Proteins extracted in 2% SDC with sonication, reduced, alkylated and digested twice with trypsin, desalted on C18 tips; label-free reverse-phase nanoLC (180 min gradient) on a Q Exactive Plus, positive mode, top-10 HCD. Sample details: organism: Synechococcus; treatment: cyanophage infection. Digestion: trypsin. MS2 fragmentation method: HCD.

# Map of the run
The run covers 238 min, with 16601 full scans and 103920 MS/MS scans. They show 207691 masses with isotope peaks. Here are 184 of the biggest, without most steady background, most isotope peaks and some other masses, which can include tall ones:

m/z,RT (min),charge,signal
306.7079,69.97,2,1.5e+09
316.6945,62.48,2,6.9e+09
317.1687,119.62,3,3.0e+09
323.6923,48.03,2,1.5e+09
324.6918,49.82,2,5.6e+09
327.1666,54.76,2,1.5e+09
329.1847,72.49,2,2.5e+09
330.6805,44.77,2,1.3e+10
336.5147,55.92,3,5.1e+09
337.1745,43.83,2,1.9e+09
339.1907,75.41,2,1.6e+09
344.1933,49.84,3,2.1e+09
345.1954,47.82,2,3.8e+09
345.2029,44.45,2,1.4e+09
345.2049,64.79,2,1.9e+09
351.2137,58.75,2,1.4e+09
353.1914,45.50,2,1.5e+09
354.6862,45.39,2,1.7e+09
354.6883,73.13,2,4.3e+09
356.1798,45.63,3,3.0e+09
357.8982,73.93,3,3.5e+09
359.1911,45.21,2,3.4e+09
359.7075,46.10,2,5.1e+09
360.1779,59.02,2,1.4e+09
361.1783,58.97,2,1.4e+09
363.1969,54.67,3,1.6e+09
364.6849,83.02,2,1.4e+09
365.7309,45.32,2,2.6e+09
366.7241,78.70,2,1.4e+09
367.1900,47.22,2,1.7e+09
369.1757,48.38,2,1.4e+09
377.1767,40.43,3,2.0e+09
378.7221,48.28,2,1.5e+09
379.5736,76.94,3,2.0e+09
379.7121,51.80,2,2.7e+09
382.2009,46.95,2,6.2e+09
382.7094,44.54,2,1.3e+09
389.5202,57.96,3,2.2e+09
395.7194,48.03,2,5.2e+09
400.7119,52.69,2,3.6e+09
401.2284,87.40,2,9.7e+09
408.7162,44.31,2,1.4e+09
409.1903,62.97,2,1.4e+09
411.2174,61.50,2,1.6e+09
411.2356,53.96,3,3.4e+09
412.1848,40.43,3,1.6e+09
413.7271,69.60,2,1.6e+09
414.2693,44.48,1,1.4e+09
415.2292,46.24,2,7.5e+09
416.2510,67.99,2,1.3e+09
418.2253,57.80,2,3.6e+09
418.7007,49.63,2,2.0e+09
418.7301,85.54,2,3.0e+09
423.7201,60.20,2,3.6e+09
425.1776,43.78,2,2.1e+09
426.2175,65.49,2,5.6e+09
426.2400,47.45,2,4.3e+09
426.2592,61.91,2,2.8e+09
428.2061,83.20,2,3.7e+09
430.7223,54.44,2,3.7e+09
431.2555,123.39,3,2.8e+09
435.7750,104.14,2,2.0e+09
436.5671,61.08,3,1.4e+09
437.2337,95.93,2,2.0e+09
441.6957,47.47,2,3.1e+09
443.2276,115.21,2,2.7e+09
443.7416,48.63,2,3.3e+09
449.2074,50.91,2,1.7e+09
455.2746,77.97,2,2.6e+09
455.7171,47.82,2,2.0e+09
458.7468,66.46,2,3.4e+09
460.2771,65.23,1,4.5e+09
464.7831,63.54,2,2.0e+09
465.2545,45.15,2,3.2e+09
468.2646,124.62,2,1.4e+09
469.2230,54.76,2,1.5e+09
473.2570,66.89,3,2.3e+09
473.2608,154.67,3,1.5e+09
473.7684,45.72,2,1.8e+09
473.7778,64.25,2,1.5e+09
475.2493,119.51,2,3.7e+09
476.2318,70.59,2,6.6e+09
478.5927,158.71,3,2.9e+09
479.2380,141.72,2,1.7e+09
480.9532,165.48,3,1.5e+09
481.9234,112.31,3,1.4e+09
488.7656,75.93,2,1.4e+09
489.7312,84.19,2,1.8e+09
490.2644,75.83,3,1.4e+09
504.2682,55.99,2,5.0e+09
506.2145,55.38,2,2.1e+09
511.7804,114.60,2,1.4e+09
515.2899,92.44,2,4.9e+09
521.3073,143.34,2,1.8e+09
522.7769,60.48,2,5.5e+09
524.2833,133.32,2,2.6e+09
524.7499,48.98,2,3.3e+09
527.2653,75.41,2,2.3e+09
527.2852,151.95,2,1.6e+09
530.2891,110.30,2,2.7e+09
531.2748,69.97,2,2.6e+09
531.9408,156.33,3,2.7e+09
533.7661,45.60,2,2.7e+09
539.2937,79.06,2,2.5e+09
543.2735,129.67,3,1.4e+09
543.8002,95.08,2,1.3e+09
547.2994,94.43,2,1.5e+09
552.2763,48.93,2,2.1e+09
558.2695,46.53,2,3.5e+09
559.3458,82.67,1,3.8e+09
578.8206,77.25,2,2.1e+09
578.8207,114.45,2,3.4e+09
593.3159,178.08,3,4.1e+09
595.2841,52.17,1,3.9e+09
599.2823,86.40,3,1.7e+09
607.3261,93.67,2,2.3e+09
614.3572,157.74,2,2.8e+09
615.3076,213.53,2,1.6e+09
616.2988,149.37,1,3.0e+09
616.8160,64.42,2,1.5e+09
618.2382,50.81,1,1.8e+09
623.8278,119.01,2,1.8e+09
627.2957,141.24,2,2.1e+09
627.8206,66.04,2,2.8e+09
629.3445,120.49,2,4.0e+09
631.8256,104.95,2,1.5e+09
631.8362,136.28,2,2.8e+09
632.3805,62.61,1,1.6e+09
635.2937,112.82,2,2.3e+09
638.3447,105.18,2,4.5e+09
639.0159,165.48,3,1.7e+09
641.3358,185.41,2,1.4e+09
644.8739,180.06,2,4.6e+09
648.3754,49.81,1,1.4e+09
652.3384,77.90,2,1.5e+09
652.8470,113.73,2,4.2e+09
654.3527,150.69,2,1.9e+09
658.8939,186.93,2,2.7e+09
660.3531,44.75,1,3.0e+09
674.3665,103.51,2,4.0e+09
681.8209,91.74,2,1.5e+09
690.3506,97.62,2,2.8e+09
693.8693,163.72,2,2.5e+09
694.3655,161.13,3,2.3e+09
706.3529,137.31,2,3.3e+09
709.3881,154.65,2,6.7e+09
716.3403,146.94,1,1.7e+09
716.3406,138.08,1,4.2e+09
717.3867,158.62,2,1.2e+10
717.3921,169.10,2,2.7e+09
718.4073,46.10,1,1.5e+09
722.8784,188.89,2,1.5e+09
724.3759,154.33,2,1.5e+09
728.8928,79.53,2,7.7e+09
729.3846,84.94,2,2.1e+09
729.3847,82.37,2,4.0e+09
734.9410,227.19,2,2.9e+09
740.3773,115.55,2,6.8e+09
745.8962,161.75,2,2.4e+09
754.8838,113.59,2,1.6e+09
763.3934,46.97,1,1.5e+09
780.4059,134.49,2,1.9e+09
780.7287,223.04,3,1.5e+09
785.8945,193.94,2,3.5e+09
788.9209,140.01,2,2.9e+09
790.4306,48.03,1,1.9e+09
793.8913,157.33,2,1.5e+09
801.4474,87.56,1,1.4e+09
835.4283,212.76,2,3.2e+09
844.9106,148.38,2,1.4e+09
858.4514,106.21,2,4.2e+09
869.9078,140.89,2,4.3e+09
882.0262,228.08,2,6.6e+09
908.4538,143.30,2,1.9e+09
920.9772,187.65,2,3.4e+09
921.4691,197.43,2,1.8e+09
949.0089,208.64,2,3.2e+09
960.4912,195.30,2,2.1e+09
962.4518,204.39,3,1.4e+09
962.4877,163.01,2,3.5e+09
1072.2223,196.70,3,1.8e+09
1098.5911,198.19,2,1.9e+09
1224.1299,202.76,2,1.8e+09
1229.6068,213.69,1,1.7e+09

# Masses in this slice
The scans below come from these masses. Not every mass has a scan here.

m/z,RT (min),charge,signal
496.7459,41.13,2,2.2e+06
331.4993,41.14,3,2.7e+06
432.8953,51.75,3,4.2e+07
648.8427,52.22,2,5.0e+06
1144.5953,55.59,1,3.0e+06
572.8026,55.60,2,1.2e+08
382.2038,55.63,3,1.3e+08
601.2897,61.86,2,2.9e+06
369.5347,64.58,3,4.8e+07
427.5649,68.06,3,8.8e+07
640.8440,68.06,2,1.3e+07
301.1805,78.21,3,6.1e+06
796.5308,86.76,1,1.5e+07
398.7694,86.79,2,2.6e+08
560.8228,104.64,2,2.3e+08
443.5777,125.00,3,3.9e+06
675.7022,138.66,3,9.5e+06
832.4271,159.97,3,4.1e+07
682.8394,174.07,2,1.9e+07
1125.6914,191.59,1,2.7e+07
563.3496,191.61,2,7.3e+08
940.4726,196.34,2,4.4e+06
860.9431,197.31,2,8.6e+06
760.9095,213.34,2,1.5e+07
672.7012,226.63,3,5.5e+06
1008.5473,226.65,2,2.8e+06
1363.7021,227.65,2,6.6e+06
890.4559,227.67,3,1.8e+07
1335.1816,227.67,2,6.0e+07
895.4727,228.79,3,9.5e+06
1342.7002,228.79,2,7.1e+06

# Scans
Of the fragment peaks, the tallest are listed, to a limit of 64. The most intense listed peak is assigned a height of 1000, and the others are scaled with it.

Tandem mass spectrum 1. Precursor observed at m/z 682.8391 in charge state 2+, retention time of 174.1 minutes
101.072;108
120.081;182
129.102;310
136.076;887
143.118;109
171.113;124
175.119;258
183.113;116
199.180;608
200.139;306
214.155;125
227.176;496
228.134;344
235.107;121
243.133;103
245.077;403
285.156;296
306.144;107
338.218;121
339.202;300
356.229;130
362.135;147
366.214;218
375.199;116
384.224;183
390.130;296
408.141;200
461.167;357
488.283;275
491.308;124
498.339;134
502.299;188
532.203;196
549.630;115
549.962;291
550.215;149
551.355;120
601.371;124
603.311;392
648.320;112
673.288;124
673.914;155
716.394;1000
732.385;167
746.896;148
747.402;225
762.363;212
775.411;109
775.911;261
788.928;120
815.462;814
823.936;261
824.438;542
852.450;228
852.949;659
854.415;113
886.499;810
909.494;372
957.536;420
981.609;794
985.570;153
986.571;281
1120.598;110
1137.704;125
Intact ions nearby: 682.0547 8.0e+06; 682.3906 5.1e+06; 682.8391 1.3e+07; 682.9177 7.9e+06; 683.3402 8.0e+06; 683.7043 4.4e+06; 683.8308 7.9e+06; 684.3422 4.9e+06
Peptide: EDYAAVLDLAER, near certain
Fragment ions: 716.394 (y(6)), 136.076 (immonium Y), 815.462 (y(7)), 886.499 (y(8)), 957.536 (y(9)), 245.077 (b(2)), 603.311 (y(5)), 461.167 (b(4)-H2O), 390.130 (b(3)-H2O), 488.283 (y(4)), 175.119 (y(1)), 762.363 (b(7)), 408.141 (b(3)), 532.203 (b(5)-H2O), 550.215 (b(5)), 375.199 (y(3)), 1120.598 (y(10)), 306.144 (YAA internal)

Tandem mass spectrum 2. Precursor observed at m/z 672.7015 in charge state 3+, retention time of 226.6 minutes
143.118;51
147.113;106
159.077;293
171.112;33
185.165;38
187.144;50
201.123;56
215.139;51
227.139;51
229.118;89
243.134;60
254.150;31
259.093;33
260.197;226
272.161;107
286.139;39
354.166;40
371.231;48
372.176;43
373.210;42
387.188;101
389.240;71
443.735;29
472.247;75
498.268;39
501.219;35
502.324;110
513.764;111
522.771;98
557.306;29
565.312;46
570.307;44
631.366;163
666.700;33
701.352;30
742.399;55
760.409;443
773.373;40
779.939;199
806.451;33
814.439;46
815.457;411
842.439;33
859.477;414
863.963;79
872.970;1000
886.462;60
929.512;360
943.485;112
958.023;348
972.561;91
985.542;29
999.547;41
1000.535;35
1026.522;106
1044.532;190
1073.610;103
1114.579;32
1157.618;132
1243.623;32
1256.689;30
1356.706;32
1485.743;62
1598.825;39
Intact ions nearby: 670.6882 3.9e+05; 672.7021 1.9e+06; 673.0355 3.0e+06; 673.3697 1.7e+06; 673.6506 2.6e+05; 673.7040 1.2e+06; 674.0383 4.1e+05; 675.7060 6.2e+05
Peptide: TGLDASRLETLVEELELK, near certain
Fragment ions: 872.970 (y(15)++), 760.409 (y(6)), 859.477 (y(7)), 815.457 (y(14)++), 929.512 (y(16)++), 958.023 (y(17)++), 159.077 (b(2)), 260.197 (y(2)), 779.939 (y(13)++), 1044.532 (b(10)), 631.366 (y(5)), 1157.618 (b(11)), 943.485 (b(9)), 513.764 (b(10)-H2O++), 502.324 (y(4)), 272.161 (b(3)), 1026.522 (b(10)-H2O), 147.113 (y(1)), 1073.610 (y(9)), 387.188 (b(4)), 522.771 (b(10)++), 972.561 (y(8)), 229.118 (LD internal), 863.963 (y(15)-H2O++), 472.247 (b(9)++), 389.240 (y(3)), 243.134 (LE internal), 201.123 (LD-CO internal), 742.399 (y(6)-H2O), 215.139 (TL internal), 143.118 (GL-CO internal), 187.144 (TL-CO internal), 371.231 (y(3)-H2O), 814.439 (b(8)), 570.307 (b(11)-H2O++), 372.176 (EEL internal), 354.166 (EEL-H2O internal), 286.139 (GLD internal), 501.219 (EELE internal), 806.451 (y(14)-H2O++), 259.093 (EE internal), 666.700 (precursor-H2O+++), 171.112 (GL internal), 254.150 (b(3)-H2O), 701.352 (b(7)), 1256.689 (b(12))

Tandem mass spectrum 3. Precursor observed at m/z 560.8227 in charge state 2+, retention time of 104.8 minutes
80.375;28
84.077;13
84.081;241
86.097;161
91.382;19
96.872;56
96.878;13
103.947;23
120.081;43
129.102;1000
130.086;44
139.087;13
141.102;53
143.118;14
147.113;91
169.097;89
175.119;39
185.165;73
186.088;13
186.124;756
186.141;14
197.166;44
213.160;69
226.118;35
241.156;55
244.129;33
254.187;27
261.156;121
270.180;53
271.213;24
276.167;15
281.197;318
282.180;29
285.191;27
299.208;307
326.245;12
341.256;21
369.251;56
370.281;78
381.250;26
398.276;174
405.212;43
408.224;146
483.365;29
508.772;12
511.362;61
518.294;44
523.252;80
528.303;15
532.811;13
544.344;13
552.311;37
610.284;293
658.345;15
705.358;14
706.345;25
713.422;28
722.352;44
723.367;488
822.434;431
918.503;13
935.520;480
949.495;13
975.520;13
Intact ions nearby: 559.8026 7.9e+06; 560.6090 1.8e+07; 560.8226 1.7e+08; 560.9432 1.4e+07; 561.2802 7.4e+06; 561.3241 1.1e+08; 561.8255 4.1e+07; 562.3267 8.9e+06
Peptide: GKLVLSDFNK, near certain
Fragment ions: 129.102 (y(1)-H2O), 186.124 (b(2)), 723.367 (y(6)), 935.520 (y(8)), 822.434 (y(7)), 281.197 (b(3)-H2O), 299.208 (b(3)), 610.284 (y(5)), 84.081 (immonium K-NH3), 398.276 (b(4)), 86.097 (immonium L/I), 408.224 (y(3)), 261.156 (y(2)), 147.113 (y(1)), 169.097 (b(2)-NH3), 523.252 (y(4)), 370.281 (a(4)), 185.165 (LV-CO internal), 213.160 (LV internal), 511.362 (b(5)), 130.086 (y(1)-NH3), 120.081 (immonium F), 552.311 (precursor-NH3++), 244.129 (y(2)-NH3), 282.180 (b(3)-NH3), 483.365 (a(5)), 713.422 (b(7)), 381.250 (b(4)-NH3), 706.345 (y(6)-NH3), 271.213 (a(3)), 341.256 (KLV internal), 705.358 (y(6)-H2O), 326.245 (LVL internal)

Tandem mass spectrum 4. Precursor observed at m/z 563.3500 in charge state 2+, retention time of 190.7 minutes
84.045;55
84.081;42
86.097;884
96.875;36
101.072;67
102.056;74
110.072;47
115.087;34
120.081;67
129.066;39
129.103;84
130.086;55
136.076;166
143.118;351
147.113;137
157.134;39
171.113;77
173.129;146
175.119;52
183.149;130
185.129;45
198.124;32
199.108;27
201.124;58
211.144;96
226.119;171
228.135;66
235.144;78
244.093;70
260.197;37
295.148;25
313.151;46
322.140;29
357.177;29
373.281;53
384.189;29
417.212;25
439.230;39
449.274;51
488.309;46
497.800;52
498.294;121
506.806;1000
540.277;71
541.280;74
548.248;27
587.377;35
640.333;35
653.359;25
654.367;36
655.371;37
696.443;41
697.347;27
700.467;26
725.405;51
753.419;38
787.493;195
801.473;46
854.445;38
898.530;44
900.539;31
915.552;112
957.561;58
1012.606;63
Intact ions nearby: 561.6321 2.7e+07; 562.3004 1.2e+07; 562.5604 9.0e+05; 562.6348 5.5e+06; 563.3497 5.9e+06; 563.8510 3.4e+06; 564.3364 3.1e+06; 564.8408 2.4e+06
Peptide: IPQSLVDLLK, near certain
Fragment ions: 506.806 (y(9)++), 86.097 (immonium L/I), 787.493 (y(7)), 226.119 (PQ internal), 173.129 (SL-CO internal), 147.113 (y(1)), 183.149 (a(2)), 498.294 (y(9)-NH3++), 915.552 (y(8)), 211.144 (b(2)), 129.103 (y(1)-H2O), 101.072 (immonium Q), 1012.606 (y(9)), 201.124 (SL internal), 84.045 (immonium Q-NH3), 130.086 (y(1)-NH3), 373.281 (y(3)), 497.800 (y(9)-H2O++), 449.274 (y(8)-H2O++), 313.151 (PQS internal), 488.309 (y(4)), 898.530 (y(8)-NH3), 84.081 (immonium K-NH3), 753.419 (b(7)), 260.197 (y(2)), 640.333 (PQSLVD internal), 587.377 (y(5)), 198.124 (PQ-CO internal), 700.467 (y(6))

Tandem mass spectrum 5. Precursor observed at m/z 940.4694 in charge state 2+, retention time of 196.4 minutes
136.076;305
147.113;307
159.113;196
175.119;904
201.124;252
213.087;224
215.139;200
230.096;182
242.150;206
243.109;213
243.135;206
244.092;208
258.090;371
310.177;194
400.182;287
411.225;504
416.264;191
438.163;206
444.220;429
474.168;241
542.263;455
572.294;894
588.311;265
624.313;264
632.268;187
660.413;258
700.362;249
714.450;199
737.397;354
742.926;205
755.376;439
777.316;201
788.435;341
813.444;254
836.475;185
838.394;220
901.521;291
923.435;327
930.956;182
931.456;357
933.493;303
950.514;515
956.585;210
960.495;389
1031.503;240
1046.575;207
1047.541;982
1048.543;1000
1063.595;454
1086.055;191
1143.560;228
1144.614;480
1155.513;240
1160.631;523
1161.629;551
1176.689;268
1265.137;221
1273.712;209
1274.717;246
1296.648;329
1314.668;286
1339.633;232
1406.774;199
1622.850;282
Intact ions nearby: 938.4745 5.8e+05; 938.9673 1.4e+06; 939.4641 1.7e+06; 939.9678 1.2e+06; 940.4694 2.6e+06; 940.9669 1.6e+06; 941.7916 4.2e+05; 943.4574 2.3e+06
Peptide: PC[+57.0215]SETELLNVINATYR, near certain
Fragment ions: 175.119 (y(1)), 950.514 (y(8)), 1063.595 (y(9)), 258.090 (b(2)), 931.456 (precursor-H2O++), 737.397 (y(6)), 136.076 (immonium Y), 933.493 (y(8)-NH3), 1622.850 (y(14)), 1176.689 (y(10)), 624.313 (y(5)), 474.168 (b(4)), 1143.560 (b(10)), 1046.575 (y(9)-NH3), 1406.774 (y(12)), 836.475 (y(7)), 230.096 (a(2))

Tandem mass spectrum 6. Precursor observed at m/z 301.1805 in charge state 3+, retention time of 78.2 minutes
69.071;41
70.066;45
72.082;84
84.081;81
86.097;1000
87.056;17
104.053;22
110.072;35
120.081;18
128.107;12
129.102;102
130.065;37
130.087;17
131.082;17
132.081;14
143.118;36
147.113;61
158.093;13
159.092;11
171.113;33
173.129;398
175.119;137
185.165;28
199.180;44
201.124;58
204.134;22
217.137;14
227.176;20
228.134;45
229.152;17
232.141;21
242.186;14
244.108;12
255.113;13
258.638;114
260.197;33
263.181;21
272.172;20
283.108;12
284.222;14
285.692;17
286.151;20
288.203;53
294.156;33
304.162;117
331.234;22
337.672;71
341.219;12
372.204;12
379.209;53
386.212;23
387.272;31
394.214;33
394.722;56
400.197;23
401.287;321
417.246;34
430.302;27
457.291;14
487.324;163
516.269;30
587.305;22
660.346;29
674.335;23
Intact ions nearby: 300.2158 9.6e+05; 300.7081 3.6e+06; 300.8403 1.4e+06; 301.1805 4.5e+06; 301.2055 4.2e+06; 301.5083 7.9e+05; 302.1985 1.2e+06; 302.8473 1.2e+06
Peptide: LKGWIER, near certain
Fragment ions: 86.097 (immonium L/I), 175.119 (y(1)), 304.162 (y(2)), 84.081 (immonium K-NH3), 394.722 (y(6)++), 417.246 (y(3)), 660.346 (y(5)), 386.212 (y(6)-NH3++), 286.151 (y(2)-H2O), 242.186 (b(2)), 158.093 (y(1)-NH3), 372.204 (KGW internal), 159.092 (immonium W)

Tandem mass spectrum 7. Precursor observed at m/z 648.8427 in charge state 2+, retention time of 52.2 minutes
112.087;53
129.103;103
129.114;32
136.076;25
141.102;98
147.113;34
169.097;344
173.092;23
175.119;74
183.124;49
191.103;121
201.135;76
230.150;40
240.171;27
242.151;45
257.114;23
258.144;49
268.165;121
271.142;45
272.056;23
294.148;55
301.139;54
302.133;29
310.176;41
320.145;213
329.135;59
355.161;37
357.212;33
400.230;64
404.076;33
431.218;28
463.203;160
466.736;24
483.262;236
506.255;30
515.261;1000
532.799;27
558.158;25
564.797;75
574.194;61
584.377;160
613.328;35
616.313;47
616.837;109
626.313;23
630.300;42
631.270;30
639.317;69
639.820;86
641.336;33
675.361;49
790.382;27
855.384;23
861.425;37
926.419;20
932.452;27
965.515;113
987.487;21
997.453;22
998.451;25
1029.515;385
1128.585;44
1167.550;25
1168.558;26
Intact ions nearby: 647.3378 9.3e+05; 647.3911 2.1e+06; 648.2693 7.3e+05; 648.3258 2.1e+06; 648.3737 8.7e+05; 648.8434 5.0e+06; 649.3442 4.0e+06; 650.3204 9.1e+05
Peptide: APVPAADM[+15.9949]KPGAR, near certain
Fragment ions: 515.261 (y(10)++), 1029.515 (y(10)), 169.097 (b(2)), 483.262 (y(10)-CH4SO++), 268.165 (b(3)), 965.515 (y(10)-CH4SO), 616.837 (precursor-CH4SO++), 141.102 (a(2)), 564.797 (y(11)++), 175.119 (y(1)), 400.230 (y(4)), 112.087 (immonium R-NH3), 675.361 (y(6)), 1128.585 (y(11)), 355.161 (PAAD internal), 861.425 (y(8)), 613.328 (y(12)++), 129.114 (immonium R), 506.255 (y(10)-H2O++), 431.218 (y(8)++), 790.382 (y(7)), 532.799 (y(11)-CH4SO++), 240.171 (a(3)), 466.736 (y(9)++)

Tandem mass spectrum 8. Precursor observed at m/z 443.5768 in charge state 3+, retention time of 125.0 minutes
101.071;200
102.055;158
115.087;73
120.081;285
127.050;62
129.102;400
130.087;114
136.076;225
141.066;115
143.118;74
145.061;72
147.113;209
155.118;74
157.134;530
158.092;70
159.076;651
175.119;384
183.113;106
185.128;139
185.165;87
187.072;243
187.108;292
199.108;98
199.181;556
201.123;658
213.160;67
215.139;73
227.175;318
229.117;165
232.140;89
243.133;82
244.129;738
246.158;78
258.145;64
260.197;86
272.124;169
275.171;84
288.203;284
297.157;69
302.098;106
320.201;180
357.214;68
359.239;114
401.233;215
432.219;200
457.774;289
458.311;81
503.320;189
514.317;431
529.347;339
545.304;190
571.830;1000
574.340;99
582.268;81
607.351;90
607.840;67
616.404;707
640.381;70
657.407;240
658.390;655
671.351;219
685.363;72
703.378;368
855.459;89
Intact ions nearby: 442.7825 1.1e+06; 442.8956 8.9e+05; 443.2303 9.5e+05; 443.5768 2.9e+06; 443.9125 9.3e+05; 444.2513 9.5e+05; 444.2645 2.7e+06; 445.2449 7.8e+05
Peptide: DADLIVREEIR, near certain
Fragment ions: 571.830 (y(9)++), 159.076 (a(2)), 514.317 (y(8)++), 175.119 (y(1)), 457.774 (y(7)++), 288.203 (y(2)), 187.072 (b(2)), 401.233 (y(6)++), 102.055 (immonium E), 302.098 (b(3)), 607.351 (y(10)++), 685.363 (y(5)-NH3), 158.092 (y(1)-NH3)
Looks chimeric with: DLQAVLAR (2+), giving 229.117 (b(2)), 246.158 (y(2)), 359.239 (y(3)), 458.311 (y(4)), 529.347 (y(5)), 657.407 (y(6))

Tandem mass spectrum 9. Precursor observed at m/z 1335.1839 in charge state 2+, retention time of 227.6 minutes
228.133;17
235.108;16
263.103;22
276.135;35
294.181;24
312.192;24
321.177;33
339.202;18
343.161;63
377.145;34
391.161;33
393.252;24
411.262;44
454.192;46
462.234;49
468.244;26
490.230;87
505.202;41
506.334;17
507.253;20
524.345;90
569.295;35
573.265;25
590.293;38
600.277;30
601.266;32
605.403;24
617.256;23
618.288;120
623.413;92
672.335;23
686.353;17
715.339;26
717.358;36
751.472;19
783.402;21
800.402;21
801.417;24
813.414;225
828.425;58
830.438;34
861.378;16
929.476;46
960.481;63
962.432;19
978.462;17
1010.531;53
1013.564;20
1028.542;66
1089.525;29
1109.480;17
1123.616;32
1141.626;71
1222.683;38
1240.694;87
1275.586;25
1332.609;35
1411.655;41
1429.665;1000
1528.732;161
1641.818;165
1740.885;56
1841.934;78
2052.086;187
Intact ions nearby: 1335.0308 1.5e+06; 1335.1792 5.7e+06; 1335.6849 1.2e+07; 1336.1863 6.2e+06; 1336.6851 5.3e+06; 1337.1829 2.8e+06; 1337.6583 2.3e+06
Peptide: GGIDFQPITVLVPGGEEFPFTFSSK, near certain
Fragment ions: 1429.665 (y(13)), 813.414 (y(7)), 2052.086 (y(19)), 1641.818 (y(15)), 1528.732 (y(14)), 618.288 (b(6)), 623.413 (PITVLV internal), 524.345 (PITVL internal), 1240.694 (b(12)), 490.230 (b(5)), 1841.934 (y(17)), 1141.626 (b(11)), 1028.542 (b(10)), 960.481 (y(8)), 343.161 (b(4)), 828.425 (b(8)), 1740.885 (y(16)), 1010.531 (b(10)-H2O), 462.234 (a(5)), 929.476 (b(9)), 411.262 (PITV internal), 1411.655 (y(13)-H2O), 590.293 (a(6)), 1222.683 (b(12)-H2O), 1332.609 (y(12)), 276.135 (FQ internal), 569.295 (y(5)), 391.161 (DFQ internal), 321.177 (y(3)), 1123.616 (b(11)-H2O), 601.266 (b(6)-NH3), 600.277 (b(6)-H2O), 1089.525 (y(9)), 468.244 (y(4)), 715.339 (b(7)), 1275.586 (y(11)), 294.181 (PIT-H2O internal), 312.192 (PIT internal), 617.256 (PGGEEF internal), 263.103 (DF internal), 339.202 (QPI internal), 228.133 (b(3)), 235.108 (FS internal)

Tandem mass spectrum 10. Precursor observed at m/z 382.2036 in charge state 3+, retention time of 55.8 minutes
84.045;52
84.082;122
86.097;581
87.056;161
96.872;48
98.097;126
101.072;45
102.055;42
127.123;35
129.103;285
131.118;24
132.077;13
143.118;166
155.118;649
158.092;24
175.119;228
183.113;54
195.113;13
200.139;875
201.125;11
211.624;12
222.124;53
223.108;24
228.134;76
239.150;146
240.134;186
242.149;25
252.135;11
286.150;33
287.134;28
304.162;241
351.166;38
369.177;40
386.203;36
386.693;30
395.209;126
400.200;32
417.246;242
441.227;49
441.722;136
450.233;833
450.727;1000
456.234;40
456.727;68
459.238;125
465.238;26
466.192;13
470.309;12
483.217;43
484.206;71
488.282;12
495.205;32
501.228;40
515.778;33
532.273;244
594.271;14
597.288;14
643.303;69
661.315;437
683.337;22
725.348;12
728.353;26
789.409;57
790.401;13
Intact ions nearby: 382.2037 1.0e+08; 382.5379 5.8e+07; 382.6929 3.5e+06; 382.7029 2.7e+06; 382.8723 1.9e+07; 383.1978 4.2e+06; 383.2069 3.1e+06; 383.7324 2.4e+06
Peptide: [+57.0215]-GIQKEDIER, very likely
Fragment ions: 450.727 (y(7)-NH3++), 200.139 (a(2)), 450.233 (y(7)-H2O++), 86.097 (immonium L/I), 661.315 (y(5)), 532.273 (y(4)), 417.246 (y(3)), 304.162 (y(2)), 175.119 (y(1)), 87.056 (a(1)), 395.209 (y(6)++), 459.238 (y(7)++), 84.082 (immonium K-NH3), 228.134 (b(2)), 643.303 (y(5)-H2O), 789.409 (y(6)), 84.045 (immonium E-H2O), 101.072 (immonium Q), 102.055 (immonium E), 501.228 (QKED internal), 386.203 (y(6)-H2O++), 515.778 (y(8)++), 286.150 (y(2)-H2O), 386.693 (y(6)-NH3++), 287.134 (y(2)-NH3), 728.353 (b(6)), 242.149 (IQ internal), 158.092 (y(1)-NH3)

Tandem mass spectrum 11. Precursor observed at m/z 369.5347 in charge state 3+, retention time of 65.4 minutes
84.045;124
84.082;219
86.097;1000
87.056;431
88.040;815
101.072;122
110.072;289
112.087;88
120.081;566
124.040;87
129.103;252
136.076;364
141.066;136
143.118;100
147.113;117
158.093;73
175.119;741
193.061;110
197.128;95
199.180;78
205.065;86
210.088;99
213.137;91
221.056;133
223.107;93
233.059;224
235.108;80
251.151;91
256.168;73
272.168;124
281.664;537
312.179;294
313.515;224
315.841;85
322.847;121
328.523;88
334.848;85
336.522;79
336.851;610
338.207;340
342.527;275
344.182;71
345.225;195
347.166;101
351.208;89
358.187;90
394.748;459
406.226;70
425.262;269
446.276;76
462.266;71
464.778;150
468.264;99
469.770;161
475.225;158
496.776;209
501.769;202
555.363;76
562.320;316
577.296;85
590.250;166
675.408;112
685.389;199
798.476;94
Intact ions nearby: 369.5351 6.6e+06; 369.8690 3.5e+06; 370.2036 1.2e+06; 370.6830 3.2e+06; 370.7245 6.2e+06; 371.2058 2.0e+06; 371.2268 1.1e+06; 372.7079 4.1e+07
Peptide: NGM[+15.9949]LLHIHR, near certain
Fragment ions: 86.097 (immonium L/I), 175.119 (y(1)), 281.664 (y(4)++), 394.748 (y(6)++), 87.056 (a(1)), 338.207 (y(5)++), 562.320 (y(4)), 312.179 (y(2)), 110.072 (immonium H), 425.262 (y(3)), 496.776 (y(8)++), 464.778 (y(8)-CH4SO++), 675.408 (y(5)), 468.264 (y(7)++), 213.137 (y(3)++), 112.087 (immonium R-NH3), 158.093 (y(1)-NH3)

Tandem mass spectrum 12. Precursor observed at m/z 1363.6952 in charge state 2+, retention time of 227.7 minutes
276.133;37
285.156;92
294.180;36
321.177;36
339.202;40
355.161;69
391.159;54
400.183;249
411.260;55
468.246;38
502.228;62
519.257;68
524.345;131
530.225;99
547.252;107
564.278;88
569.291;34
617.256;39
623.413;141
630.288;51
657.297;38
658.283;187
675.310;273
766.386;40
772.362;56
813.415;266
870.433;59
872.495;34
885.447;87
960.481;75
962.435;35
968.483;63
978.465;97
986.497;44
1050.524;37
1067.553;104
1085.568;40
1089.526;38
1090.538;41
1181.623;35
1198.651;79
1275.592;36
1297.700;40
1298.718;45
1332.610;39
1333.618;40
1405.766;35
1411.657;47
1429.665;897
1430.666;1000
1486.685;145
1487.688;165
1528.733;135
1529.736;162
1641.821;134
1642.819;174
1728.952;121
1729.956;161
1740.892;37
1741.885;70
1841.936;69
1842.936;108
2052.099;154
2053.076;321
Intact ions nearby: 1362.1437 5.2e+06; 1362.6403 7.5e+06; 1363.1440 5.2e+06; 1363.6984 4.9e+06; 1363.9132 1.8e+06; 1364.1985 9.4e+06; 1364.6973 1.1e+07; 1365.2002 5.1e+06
Compared with scan 9, this peptide measures about 57.02 Da heavier. The peaks in common include scan 9's y(9), y(11), y(12), y(13), y(14), y(15), y(16) and y(17). Moved by the same mass: that scan's b(3) to 285.156, b(4) to 400.183, b(5) to 547.252, b(6) to 675.310, b(7) to 772.362.
Peptide: [+57.0215]-GGIDFQPITVLVPGGEEFPFTFSSK, likely
Fragment ions: 1430.666 (y(13) isotope), 1429.665 (y(13)), 675.310 (b(6)), 813.415 (y(7)), 400.183 (b(4)), 658.283 (b(6)-NH3), 1642.819 (y(15) isotope), 1529.736 (y(14) isotope), 623.413 (PITVLV internal), 1528.733 (y(14)), 1641.821 (y(15)), 524.345 (PITVL internal), 1842.936 (y(17) isotope), 547.252 (b(5)), 1067.553 (b(10)-H2O), 285.156 (b(3)), 885.447 (b(8)), 1198.651 (b(11)), 960.481 (y(8)), 1741.885 (y(16) isotope), 1841.936 (y(17)), 519.257 (a(5)), 968.483 (b(9)-H2O), 772.362 (b(7)), 411.260 (PITV internal), 391.159 (DFQ internal), 1411.657 (y(13)-H2O), 986.497 (b(9)), 1090.538 (y(9) isotope), 1333.618 (y(12) isotope), 339.202 (QPI internal), 1085.568 (b(10)), 1332.610 (y(12)), 617.256 (PGGEEF internal), 468.246 (y(4)), 657.297 (b(6)-H2O), 1089.526 (y(9)), 1740.892 (y(16)), 276.133 (FQ internal), 1275.592 (y(11)), 321.177 (y(3)), 1181.623 (b(11)-NH3), 569.291 (y(5))

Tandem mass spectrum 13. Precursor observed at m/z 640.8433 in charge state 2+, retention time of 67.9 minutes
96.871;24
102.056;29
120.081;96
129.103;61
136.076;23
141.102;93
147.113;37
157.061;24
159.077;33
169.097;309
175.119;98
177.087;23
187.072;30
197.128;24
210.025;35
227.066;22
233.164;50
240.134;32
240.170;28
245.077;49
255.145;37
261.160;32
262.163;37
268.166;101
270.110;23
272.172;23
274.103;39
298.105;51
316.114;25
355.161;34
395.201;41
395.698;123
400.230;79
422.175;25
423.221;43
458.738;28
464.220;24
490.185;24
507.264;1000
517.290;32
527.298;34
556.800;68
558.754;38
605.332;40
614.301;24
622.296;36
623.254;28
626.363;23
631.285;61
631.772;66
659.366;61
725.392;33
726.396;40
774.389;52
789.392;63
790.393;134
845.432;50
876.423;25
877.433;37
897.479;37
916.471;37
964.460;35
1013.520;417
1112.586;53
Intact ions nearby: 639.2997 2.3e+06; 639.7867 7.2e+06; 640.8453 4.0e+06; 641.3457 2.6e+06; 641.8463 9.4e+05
Against scan 7, this peptide measures about 16.00 Da lighter. Recurring here: that scan's b(2), b(3), y(1) and y(4). Moved by the same mass, divided by the ion's charge: that scan's y(6) to 659.366, y(7) to 774.389, y(8) to 845.432, y(8)++ to 423.221, y(9)++ to 458.738.
Peptide: APVPAADMKPGAR, near certain
Fragment ions: 507.264 (y(10)++), 1013.520 (y(10)), 169.097 (b(2)), 268.166 (b(3)), 175.119 (y(1)), 141.102 (a(2)), 400.230 (y(4)), 556.800 (y(11)++), 659.366 (y(6)), 1112.586 (y(11)), 774.389 (y(7)), 845.432 (y(8)), 423.221 (y(8)++), 916.471 (y(9)), 355.161 (PAAD internal), 159.077 (AD-CO internal), 240.134 (PAA internal), 187.072 (AD internal), 240.170 (a(3)), 458.738 (y(9)++), 197.128 (PV internal), 614.301 (PAADMK internal)

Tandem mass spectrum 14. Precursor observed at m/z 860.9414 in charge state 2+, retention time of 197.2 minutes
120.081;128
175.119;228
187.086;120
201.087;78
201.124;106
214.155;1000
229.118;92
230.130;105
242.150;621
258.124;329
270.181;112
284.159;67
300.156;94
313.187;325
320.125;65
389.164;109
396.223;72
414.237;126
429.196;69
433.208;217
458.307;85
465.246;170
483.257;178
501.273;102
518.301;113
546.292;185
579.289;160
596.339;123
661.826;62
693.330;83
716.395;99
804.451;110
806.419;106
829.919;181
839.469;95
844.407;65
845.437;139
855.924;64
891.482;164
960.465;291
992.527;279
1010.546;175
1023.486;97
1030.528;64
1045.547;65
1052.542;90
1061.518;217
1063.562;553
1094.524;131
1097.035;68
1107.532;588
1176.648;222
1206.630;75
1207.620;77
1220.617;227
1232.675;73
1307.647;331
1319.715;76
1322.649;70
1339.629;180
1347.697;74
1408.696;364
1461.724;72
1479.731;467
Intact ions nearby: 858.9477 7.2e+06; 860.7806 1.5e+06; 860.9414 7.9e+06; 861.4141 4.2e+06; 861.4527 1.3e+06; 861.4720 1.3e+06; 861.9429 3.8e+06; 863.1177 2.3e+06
Peptide: [+57.0215]-ALATSLFDEEEALVR, likely
Fragment ions: 214.155 (a(2)), 242.150 (b(2)), 1107.532 (y(9)), 1479.731 (y(13)), 1408.696 (y(12)), 1307.647 (y(11)), 313.187 (b(3)), 960.465 (y(8)), 175.119 (y(1)), 1220.617 (y(10)), 483.257 (b(5)-H2O), 845.437 (y(7)), 120.081 (immonium F), 414.237 (b(4)), 596.339 (b(6)-H2O), 201.124 (SL internal), 716.395 (y(6)), 458.307 (y(4)), 201.087 (EA internal), 1461.724 (y(13)-H2O), 396.223 (b(4)-H2O)

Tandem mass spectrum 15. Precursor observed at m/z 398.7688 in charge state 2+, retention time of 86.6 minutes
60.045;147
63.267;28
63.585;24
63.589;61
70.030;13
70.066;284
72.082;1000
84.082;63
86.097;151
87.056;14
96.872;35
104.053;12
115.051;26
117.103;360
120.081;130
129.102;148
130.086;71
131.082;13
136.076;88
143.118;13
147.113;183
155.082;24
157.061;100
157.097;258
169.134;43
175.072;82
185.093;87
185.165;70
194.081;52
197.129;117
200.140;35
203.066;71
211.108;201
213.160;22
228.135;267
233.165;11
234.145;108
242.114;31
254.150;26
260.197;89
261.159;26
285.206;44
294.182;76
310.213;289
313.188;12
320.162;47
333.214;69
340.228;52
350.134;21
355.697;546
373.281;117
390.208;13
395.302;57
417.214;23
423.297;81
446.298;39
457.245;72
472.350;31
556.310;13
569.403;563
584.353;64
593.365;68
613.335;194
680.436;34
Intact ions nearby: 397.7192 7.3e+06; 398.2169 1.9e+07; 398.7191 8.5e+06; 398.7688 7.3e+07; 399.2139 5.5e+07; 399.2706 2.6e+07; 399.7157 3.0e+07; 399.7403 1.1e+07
Peptide: VQPVLIK, near certain
Fragment ions: 72.082 (immonium V), 569.403 (y(5)), 310.213 (PVL internal), 70.066 (immonium P), 228.135 (b(2)), 211.108 (b(2)-NH3), 147.113 (y(1)), 86.097 (immonium L/I), 129.102 (y(1)-H2O), 373.281 (y(3)), 197.129 (PV internal), 260.197 (y(2)), 423.297 (PVLI internal), 130.086 (y(1)-NH3), 185.165 (VL-CO internal), 84.082 (immonium K-NH3), 285.206 (y(5)++), 169.134 (PV-CO internal), 200.140 (a(2)), 680.436 (y(6)-NH3), 472.350 (y(4)), 213.160 (VL internal)
Looks chimeric with: SPGVYFK (2+), giving 185.093 (b(2)), 242.114 (b(3)), 294.182 (y(2)), 457.245 (y(3)), 556.310 (y(4)), 613.335 (y(5))

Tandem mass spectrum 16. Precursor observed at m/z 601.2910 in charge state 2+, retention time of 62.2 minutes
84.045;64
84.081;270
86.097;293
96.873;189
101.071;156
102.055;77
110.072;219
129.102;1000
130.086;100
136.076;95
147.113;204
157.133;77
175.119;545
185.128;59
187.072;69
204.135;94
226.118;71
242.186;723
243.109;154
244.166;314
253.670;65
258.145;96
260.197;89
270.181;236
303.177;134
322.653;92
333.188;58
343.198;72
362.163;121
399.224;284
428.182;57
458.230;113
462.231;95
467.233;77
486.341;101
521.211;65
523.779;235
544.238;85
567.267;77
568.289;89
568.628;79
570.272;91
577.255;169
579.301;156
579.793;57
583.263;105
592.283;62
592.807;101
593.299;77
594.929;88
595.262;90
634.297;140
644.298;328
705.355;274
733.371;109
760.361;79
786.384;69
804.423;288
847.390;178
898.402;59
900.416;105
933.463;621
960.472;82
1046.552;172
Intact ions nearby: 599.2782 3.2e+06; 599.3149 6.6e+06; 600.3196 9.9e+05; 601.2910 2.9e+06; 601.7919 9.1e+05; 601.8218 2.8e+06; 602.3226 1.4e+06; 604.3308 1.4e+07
Peptide: IGC[+57.0215]HVIAC[+57.0215]DR with an M+1 precursor, likely
Fragment ions: 175.119 (y(1)), 86.097 (immonium L/I), 110.072 (immonium H), 634.297 (y(5)), 733.371 (y(6)), 544.238 (y(9)++), 567.267 (b(5)), 521.211 (y(4))

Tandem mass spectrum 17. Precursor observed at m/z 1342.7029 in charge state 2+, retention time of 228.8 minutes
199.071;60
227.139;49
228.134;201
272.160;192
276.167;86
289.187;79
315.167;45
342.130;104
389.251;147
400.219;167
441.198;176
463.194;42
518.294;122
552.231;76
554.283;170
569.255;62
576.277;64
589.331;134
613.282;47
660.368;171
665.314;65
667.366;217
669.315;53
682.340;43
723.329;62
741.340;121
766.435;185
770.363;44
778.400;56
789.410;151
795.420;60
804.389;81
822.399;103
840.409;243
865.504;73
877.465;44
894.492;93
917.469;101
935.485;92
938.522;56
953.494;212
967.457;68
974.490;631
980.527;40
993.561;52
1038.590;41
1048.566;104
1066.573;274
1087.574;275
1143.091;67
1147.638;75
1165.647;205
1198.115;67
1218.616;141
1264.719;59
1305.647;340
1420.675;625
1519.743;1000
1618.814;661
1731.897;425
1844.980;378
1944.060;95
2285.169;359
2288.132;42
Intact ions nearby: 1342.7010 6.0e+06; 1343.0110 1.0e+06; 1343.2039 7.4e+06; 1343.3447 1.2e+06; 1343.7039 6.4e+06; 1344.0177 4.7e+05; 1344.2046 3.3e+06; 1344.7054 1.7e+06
Peptide: TAVQPDEVLLVVDSMIGQEAAELTR, near certain
Fragment ions: 1519.743 (y(14)), 1618.814 (y(15)), 974.490 (y(9)), 1420.675 (y(13)), 1731.897 (y(16)), 1844.980 (y(17)), 2285.169 (y(21)), 1305.647 (y(12)), 1087.574 (y(10)), 1066.573 (b(10)), 840.409 (b(8)), 667.366 (PDEVLL internal), 953.494 (b(9)), 1165.647 (b(11)), 228.134 (VQ internal), 272.160 (b(3)), 441.198 (PDEV internal), 660.368 (y(6)), 554.283 (PDEVL internal), 400.219 (b(4)), 789.410 (y(7)), 389.251 (y(3)), 1218.616 (y(11)), 589.331 (y(5)), 518.294 (y(4)), 741.340 (b(7)), 1048.566 (b(10)-H2O), 342.130 (PDE internal), 822.399 (b(8)-H2O), 917.469 (y(8)), 1944.060 (y(18)), 935.485 (b(9)-H2O), 276.167 (y(2)), 1147.638 (b(11)-H2O), 1143.091 (y(21)++), 1198.115 (y(22)-H2O++), 723.329 (b(7)-H2O), 1264.719 (b(12)), 1038.590 (a(10))

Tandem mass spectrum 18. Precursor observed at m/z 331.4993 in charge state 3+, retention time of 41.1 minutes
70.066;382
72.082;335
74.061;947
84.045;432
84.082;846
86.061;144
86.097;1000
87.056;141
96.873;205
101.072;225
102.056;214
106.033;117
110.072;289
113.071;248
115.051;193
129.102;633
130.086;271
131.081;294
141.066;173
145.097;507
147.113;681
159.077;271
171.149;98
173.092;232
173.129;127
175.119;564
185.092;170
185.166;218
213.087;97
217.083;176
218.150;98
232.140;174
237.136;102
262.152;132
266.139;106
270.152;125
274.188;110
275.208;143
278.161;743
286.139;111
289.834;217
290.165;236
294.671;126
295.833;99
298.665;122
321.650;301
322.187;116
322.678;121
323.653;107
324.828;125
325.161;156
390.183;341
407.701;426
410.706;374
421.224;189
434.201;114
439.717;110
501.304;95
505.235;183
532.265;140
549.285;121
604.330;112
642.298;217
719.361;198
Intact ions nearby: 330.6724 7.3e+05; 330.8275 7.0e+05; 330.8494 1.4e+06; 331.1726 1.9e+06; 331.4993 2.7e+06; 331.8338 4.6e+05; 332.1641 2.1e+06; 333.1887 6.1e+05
Peptide: TATDEEKAK, very likely
Fragment ions: 74.061 (y(1)++), 84.082 (immonium K-NH3), 147.113 (y(1)), 129.102 (y(1)-H2O), 145.097 (a(2)), 84.045 (immonium E-H2O), 410.706 (y(7)++), 130.086 (y(1)-NH3), 173.092 (b(2)), 102.056 (immonium E), 719.361 (y(6)), 604.330 (y(5)), 218.150 (y(2))

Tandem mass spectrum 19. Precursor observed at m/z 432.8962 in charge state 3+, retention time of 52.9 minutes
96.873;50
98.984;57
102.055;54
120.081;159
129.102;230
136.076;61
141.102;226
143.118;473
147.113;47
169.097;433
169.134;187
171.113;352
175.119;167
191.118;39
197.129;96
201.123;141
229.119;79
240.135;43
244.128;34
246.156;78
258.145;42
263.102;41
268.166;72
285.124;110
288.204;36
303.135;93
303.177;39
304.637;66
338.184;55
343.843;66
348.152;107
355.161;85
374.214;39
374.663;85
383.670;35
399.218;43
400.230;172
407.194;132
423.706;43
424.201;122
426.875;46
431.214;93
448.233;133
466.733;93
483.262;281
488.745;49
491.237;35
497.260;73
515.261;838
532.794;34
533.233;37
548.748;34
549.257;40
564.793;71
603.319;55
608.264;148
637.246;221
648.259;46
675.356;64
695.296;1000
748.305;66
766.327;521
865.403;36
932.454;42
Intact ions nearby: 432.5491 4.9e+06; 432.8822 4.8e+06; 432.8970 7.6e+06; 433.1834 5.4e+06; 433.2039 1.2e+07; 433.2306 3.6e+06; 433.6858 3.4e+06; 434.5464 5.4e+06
Same neutral mass as scan 7, at another charge. The peaks in common include that scan's b(3), y(1), y(4), y(6), y(8)++, y(9)++, y(10)++ and y(11)++.
Peptide: APVPAADM[+15.9949]KPGAR, near certain
Fragment ions: 515.261 (y(10)++), 169.097 (b(2)), 483.262 (y(10)-CH4SO++), 141.102 (a(2)), 400.230 (y(4)), 175.119 (y(1)), 466.733 (y(9)++), 431.214 (y(8)++), 355.161 (PAAD internal), 246.156 (y(2)), 268.166 (b(3)), 564.793 (y(11)++), 343.843 (y(10)+++), 675.356 (y(6)), 338.184 (y(6)++), 488.745 (b(10)-H2O++), 240.135 (PAA internal), 399.218 (y(8)-CH4SO++), 932.454 (y(9)), 303.177 (y(3)), 532.794 (y(11)-CH4SO++)

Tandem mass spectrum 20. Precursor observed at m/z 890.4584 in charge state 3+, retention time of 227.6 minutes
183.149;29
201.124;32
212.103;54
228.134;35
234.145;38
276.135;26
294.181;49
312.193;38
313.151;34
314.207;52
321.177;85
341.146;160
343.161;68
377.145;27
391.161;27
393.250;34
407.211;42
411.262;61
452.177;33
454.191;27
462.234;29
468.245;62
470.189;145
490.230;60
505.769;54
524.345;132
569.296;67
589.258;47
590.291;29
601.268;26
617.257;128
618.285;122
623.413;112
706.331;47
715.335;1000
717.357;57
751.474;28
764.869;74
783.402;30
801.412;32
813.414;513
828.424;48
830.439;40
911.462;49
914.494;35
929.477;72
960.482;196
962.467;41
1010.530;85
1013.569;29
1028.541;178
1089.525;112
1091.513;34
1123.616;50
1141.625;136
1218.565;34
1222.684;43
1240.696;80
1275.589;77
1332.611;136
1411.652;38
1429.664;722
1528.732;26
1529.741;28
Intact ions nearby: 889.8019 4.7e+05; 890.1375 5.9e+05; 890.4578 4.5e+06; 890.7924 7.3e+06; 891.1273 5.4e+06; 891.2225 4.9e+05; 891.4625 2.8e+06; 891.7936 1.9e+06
Same neutral mass as scan 9, at another charge and at about the same time. The peaks in common include scan 9's y(5), y(7), y(8), y(9), y(11), y(12), y(13) and y(14).
Peptide: GGIDFQPITVLVPGGEEFPFTFSSK, near certain
Fragment ions: 715.335 (b(7)), 1429.664 (y(13)), 813.414 (y(7)), 960.482 (y(8)), 1028.541 (b(10)), 341.146 (PGGE internal), 470.189 (PGGEE internal), 1141.625 (b(11)), 1332.611 (y(12)), 524.345 (PITVL internal), 617.257 (PGGEEF internal), 618.285 (b(6)), 623.413 (PITVLV internal), 1089.525 (y(9)), 1010.530 (b(10)-H2O), 321.177 (y(3)), 1240.696 (b(12)), 1275.589 (y(11)), 764.869 (y(14)++), 929.477 (b(9)), 343.161 (b(4)), 569.296 (y(5)), 468.245 (y(4)), 411.262 (PITV internal), 490.230 (b(5)), 212.103 (PGG internal), 314.207 (ITV internal), 1123.616 (b(11)-H2O), 294.181 (PIT-H2O internal), 911.462 (b(9)-H2O), 828.424 (b(8)), 706.331 (y(13)-H2O++), 1222.684 (b(12)-H2O), 407.211 (y(7)++), 234.145 (y(2)), 1411.652 (y(13)-H2O), 312.193 (PIT internal), 228.134 (b(3)), 1218.565 (y(10)), 201.124 (TV internal), 590.291 (a(6)), 462.234 (a(5)), 1529.741 (y(14) isotope), 391.161 (DFQ internal), 1528.732 (y(14)), 276.135 (FQ internal), 601.268 (b(6)-NH3)

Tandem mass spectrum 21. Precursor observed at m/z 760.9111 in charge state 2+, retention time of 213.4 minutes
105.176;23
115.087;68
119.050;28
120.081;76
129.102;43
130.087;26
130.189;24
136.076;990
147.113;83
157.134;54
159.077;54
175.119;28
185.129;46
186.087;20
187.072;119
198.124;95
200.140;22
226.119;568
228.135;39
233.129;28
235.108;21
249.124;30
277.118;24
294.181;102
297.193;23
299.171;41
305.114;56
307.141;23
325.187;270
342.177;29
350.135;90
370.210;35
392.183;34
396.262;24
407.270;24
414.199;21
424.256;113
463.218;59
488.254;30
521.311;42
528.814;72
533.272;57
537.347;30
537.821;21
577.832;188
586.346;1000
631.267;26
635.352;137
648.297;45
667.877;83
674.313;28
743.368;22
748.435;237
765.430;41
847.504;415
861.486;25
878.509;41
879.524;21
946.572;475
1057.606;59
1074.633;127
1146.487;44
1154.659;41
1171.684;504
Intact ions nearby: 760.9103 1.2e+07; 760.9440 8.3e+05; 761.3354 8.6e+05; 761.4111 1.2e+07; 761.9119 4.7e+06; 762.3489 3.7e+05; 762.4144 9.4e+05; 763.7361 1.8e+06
Peptide: DAYPQVVLNNLFK, near certain
Fragment ions: 586.346 (y(10)++), 136.076 (immonium Y), 226.119 (PQ internal), 1171.684 (y(10)), 946.572 (y(8)), 847.504 (y(7)), 325.187 (PQV internal), 748.435 (y(6)), 577.832 (y(10)-NH3++), 635.352 (y(5)), 1074.633 (y(9)), 187.072 (b(2)), 424.256 (y(7)++), 294.181 (y(2)), 198.124 (PQ-CO internal), 350.135 (b(3)), 147.113 (y(1)), 667.877 (y(11)++), 120.081 (immonium F), 1057.606 (y(9)-NH3), 159.077 (a(2)), 129.102 (y(1)-H2O), 521.311 (y(4)), 1154.659 (y(10)-NH3), 228.135 (QV internal), 488.254 (YPQV internal), 342.177 (LNN internal), 674.313 (b(6)), 130.087 (y(1)-NH3), 407.270 (y(3)), 200.140 (QV-CO internal), 537.821 (y(9)++), 235.108 (AY internal)

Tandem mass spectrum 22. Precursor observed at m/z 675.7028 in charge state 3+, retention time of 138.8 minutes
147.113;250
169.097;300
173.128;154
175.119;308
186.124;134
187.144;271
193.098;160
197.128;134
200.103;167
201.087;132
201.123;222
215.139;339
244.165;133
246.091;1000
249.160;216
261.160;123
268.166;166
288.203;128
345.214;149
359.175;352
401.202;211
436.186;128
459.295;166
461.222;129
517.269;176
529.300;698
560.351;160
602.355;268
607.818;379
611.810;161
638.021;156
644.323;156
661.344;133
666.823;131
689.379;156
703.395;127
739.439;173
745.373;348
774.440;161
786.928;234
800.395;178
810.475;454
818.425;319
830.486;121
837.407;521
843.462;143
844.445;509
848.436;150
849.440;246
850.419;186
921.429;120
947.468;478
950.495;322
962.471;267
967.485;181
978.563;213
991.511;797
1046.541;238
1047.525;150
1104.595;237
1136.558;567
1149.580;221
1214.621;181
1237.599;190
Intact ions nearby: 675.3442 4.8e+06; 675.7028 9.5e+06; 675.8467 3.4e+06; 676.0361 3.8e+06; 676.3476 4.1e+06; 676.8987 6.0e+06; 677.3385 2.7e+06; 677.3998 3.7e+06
Peptide: LKVSDPVAPAVEEETGAAIK with an M+1 precursor, very likely
Fragment ions: 947.468 (y(9)), 810.475 (b(8)), 607.818 (y(12)++), 818.425 (y(8)), 147.113 (y(1)), 1046.541 (y(10)), 978.563 (b(10)), 401.202 (y(8)-NH3++), 1214.621 (y(12)), 739.439 (b(7)), 200.103 (GAA internal), 459.295 (y(5)), 268.166 (PVA internal), 560.351 (y(6)), 689.379 (y(7))

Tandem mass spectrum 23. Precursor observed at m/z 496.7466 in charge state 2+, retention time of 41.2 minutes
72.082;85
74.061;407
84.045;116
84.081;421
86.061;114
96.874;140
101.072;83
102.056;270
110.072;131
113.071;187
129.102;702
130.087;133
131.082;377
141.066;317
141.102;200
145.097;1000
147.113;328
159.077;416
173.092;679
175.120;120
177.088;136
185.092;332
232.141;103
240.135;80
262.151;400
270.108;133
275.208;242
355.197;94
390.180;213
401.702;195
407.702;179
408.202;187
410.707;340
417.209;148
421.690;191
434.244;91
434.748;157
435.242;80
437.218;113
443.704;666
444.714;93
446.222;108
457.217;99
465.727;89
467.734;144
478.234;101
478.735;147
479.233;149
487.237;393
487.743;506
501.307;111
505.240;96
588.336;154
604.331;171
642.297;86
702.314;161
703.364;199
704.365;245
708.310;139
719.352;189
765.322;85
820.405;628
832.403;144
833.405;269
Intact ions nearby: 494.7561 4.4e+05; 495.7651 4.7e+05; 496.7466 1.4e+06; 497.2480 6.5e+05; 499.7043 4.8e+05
Same neutral mass as scan 18, in a different charge state and at about the same time. Shared peaks include scan 18's b(2), y(1), y(5), y(6) and y(7)++.
Peptide: TATDEEKAK, very likely
Fragment ions: 145.097 (a(2)), 129.102 (y(1)-H2O), 173.092 (b(2)), 820.405 (y(7)), 487.743 (precursor-H2O++), 84.081 (immonium K-NH3), 74.061 (a(1)), 410.707 (y(7)++), 147.113 (y(1)), 102.056 (immonium E), 401.702 (y(7)-H2O++), 719.352 (y(6)), 604.331 (y(5)), 130.087 (y(1)-NH3), 84.045 (immonium E-H2O), 437.218 (y(8)-H2O++), 446.222 (y(8)++)
Looks chimeric with: GTEDSPEKK (2+), giving 159.077 (b(2)), 275.208 (y(2)), 501.307 (y(4)), 588.336 (y(5)), 703.364 (y(6)), 832.403 (y(7))

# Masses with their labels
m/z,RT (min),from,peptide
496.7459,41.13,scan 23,TATDEEKAK
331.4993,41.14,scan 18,TATDEEKAK
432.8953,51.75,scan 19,APVPAADM[+15.9949]KPGAR
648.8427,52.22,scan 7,APVPAADM[+15.9949]KPGAR
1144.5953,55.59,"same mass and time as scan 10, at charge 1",[+57.0215]-GIQKEDIER
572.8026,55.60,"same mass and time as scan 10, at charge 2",[+57.0215]-GIQKEDIER
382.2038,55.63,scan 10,[+57.0215]-GIQKEDIER
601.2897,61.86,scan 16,IGC[+57.0215]HVIAC[+57.0215]DR with an M+1 precursor (uncertain)
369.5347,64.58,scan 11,NGM[+15.9949]LLHIHR
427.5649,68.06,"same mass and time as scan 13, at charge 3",APVPAADMKPGAR
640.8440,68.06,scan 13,APVPAADMKPGAR
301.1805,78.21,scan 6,LKGWIER
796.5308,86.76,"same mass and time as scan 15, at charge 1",VQPVLIK
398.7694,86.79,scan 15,VQPVLIK
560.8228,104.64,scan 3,GKLVLSDFNK
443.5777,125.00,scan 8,DADLIVREEIR
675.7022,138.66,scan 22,LKVSDPVAPAVEEETGAAIK with an M+1 precursor
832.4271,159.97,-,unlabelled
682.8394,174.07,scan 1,EDYAAVLDLAER
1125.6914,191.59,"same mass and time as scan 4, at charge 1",IPQSLVDLLK
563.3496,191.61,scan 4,IPQSLVDLLK
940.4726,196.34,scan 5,PC[+57.0215]SETELLNVINATYR
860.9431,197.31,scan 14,[+57.0215]-ALATSLFDEEEALVR (uncertain)
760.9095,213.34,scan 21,DAYPQVVLNNLFK
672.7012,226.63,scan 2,TGLDASRLETLVEELELK
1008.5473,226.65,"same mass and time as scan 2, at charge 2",TGLDASRLETLVEELELK
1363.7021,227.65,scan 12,[+57.0215]-GGIDFQPITVLVPGGEEFPFTFSSK (uncertain)
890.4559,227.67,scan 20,GGIDFQPITVLVPGGEEFPFTFSSK
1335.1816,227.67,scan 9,GGIDFQPITVLVPGGEEFPFTFSSK
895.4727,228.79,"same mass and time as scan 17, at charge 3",TAVQPDEVLLVVDSMIGQEAAELTR
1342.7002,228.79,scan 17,TAVQPDEVLLVVDSMIGQEAAELTR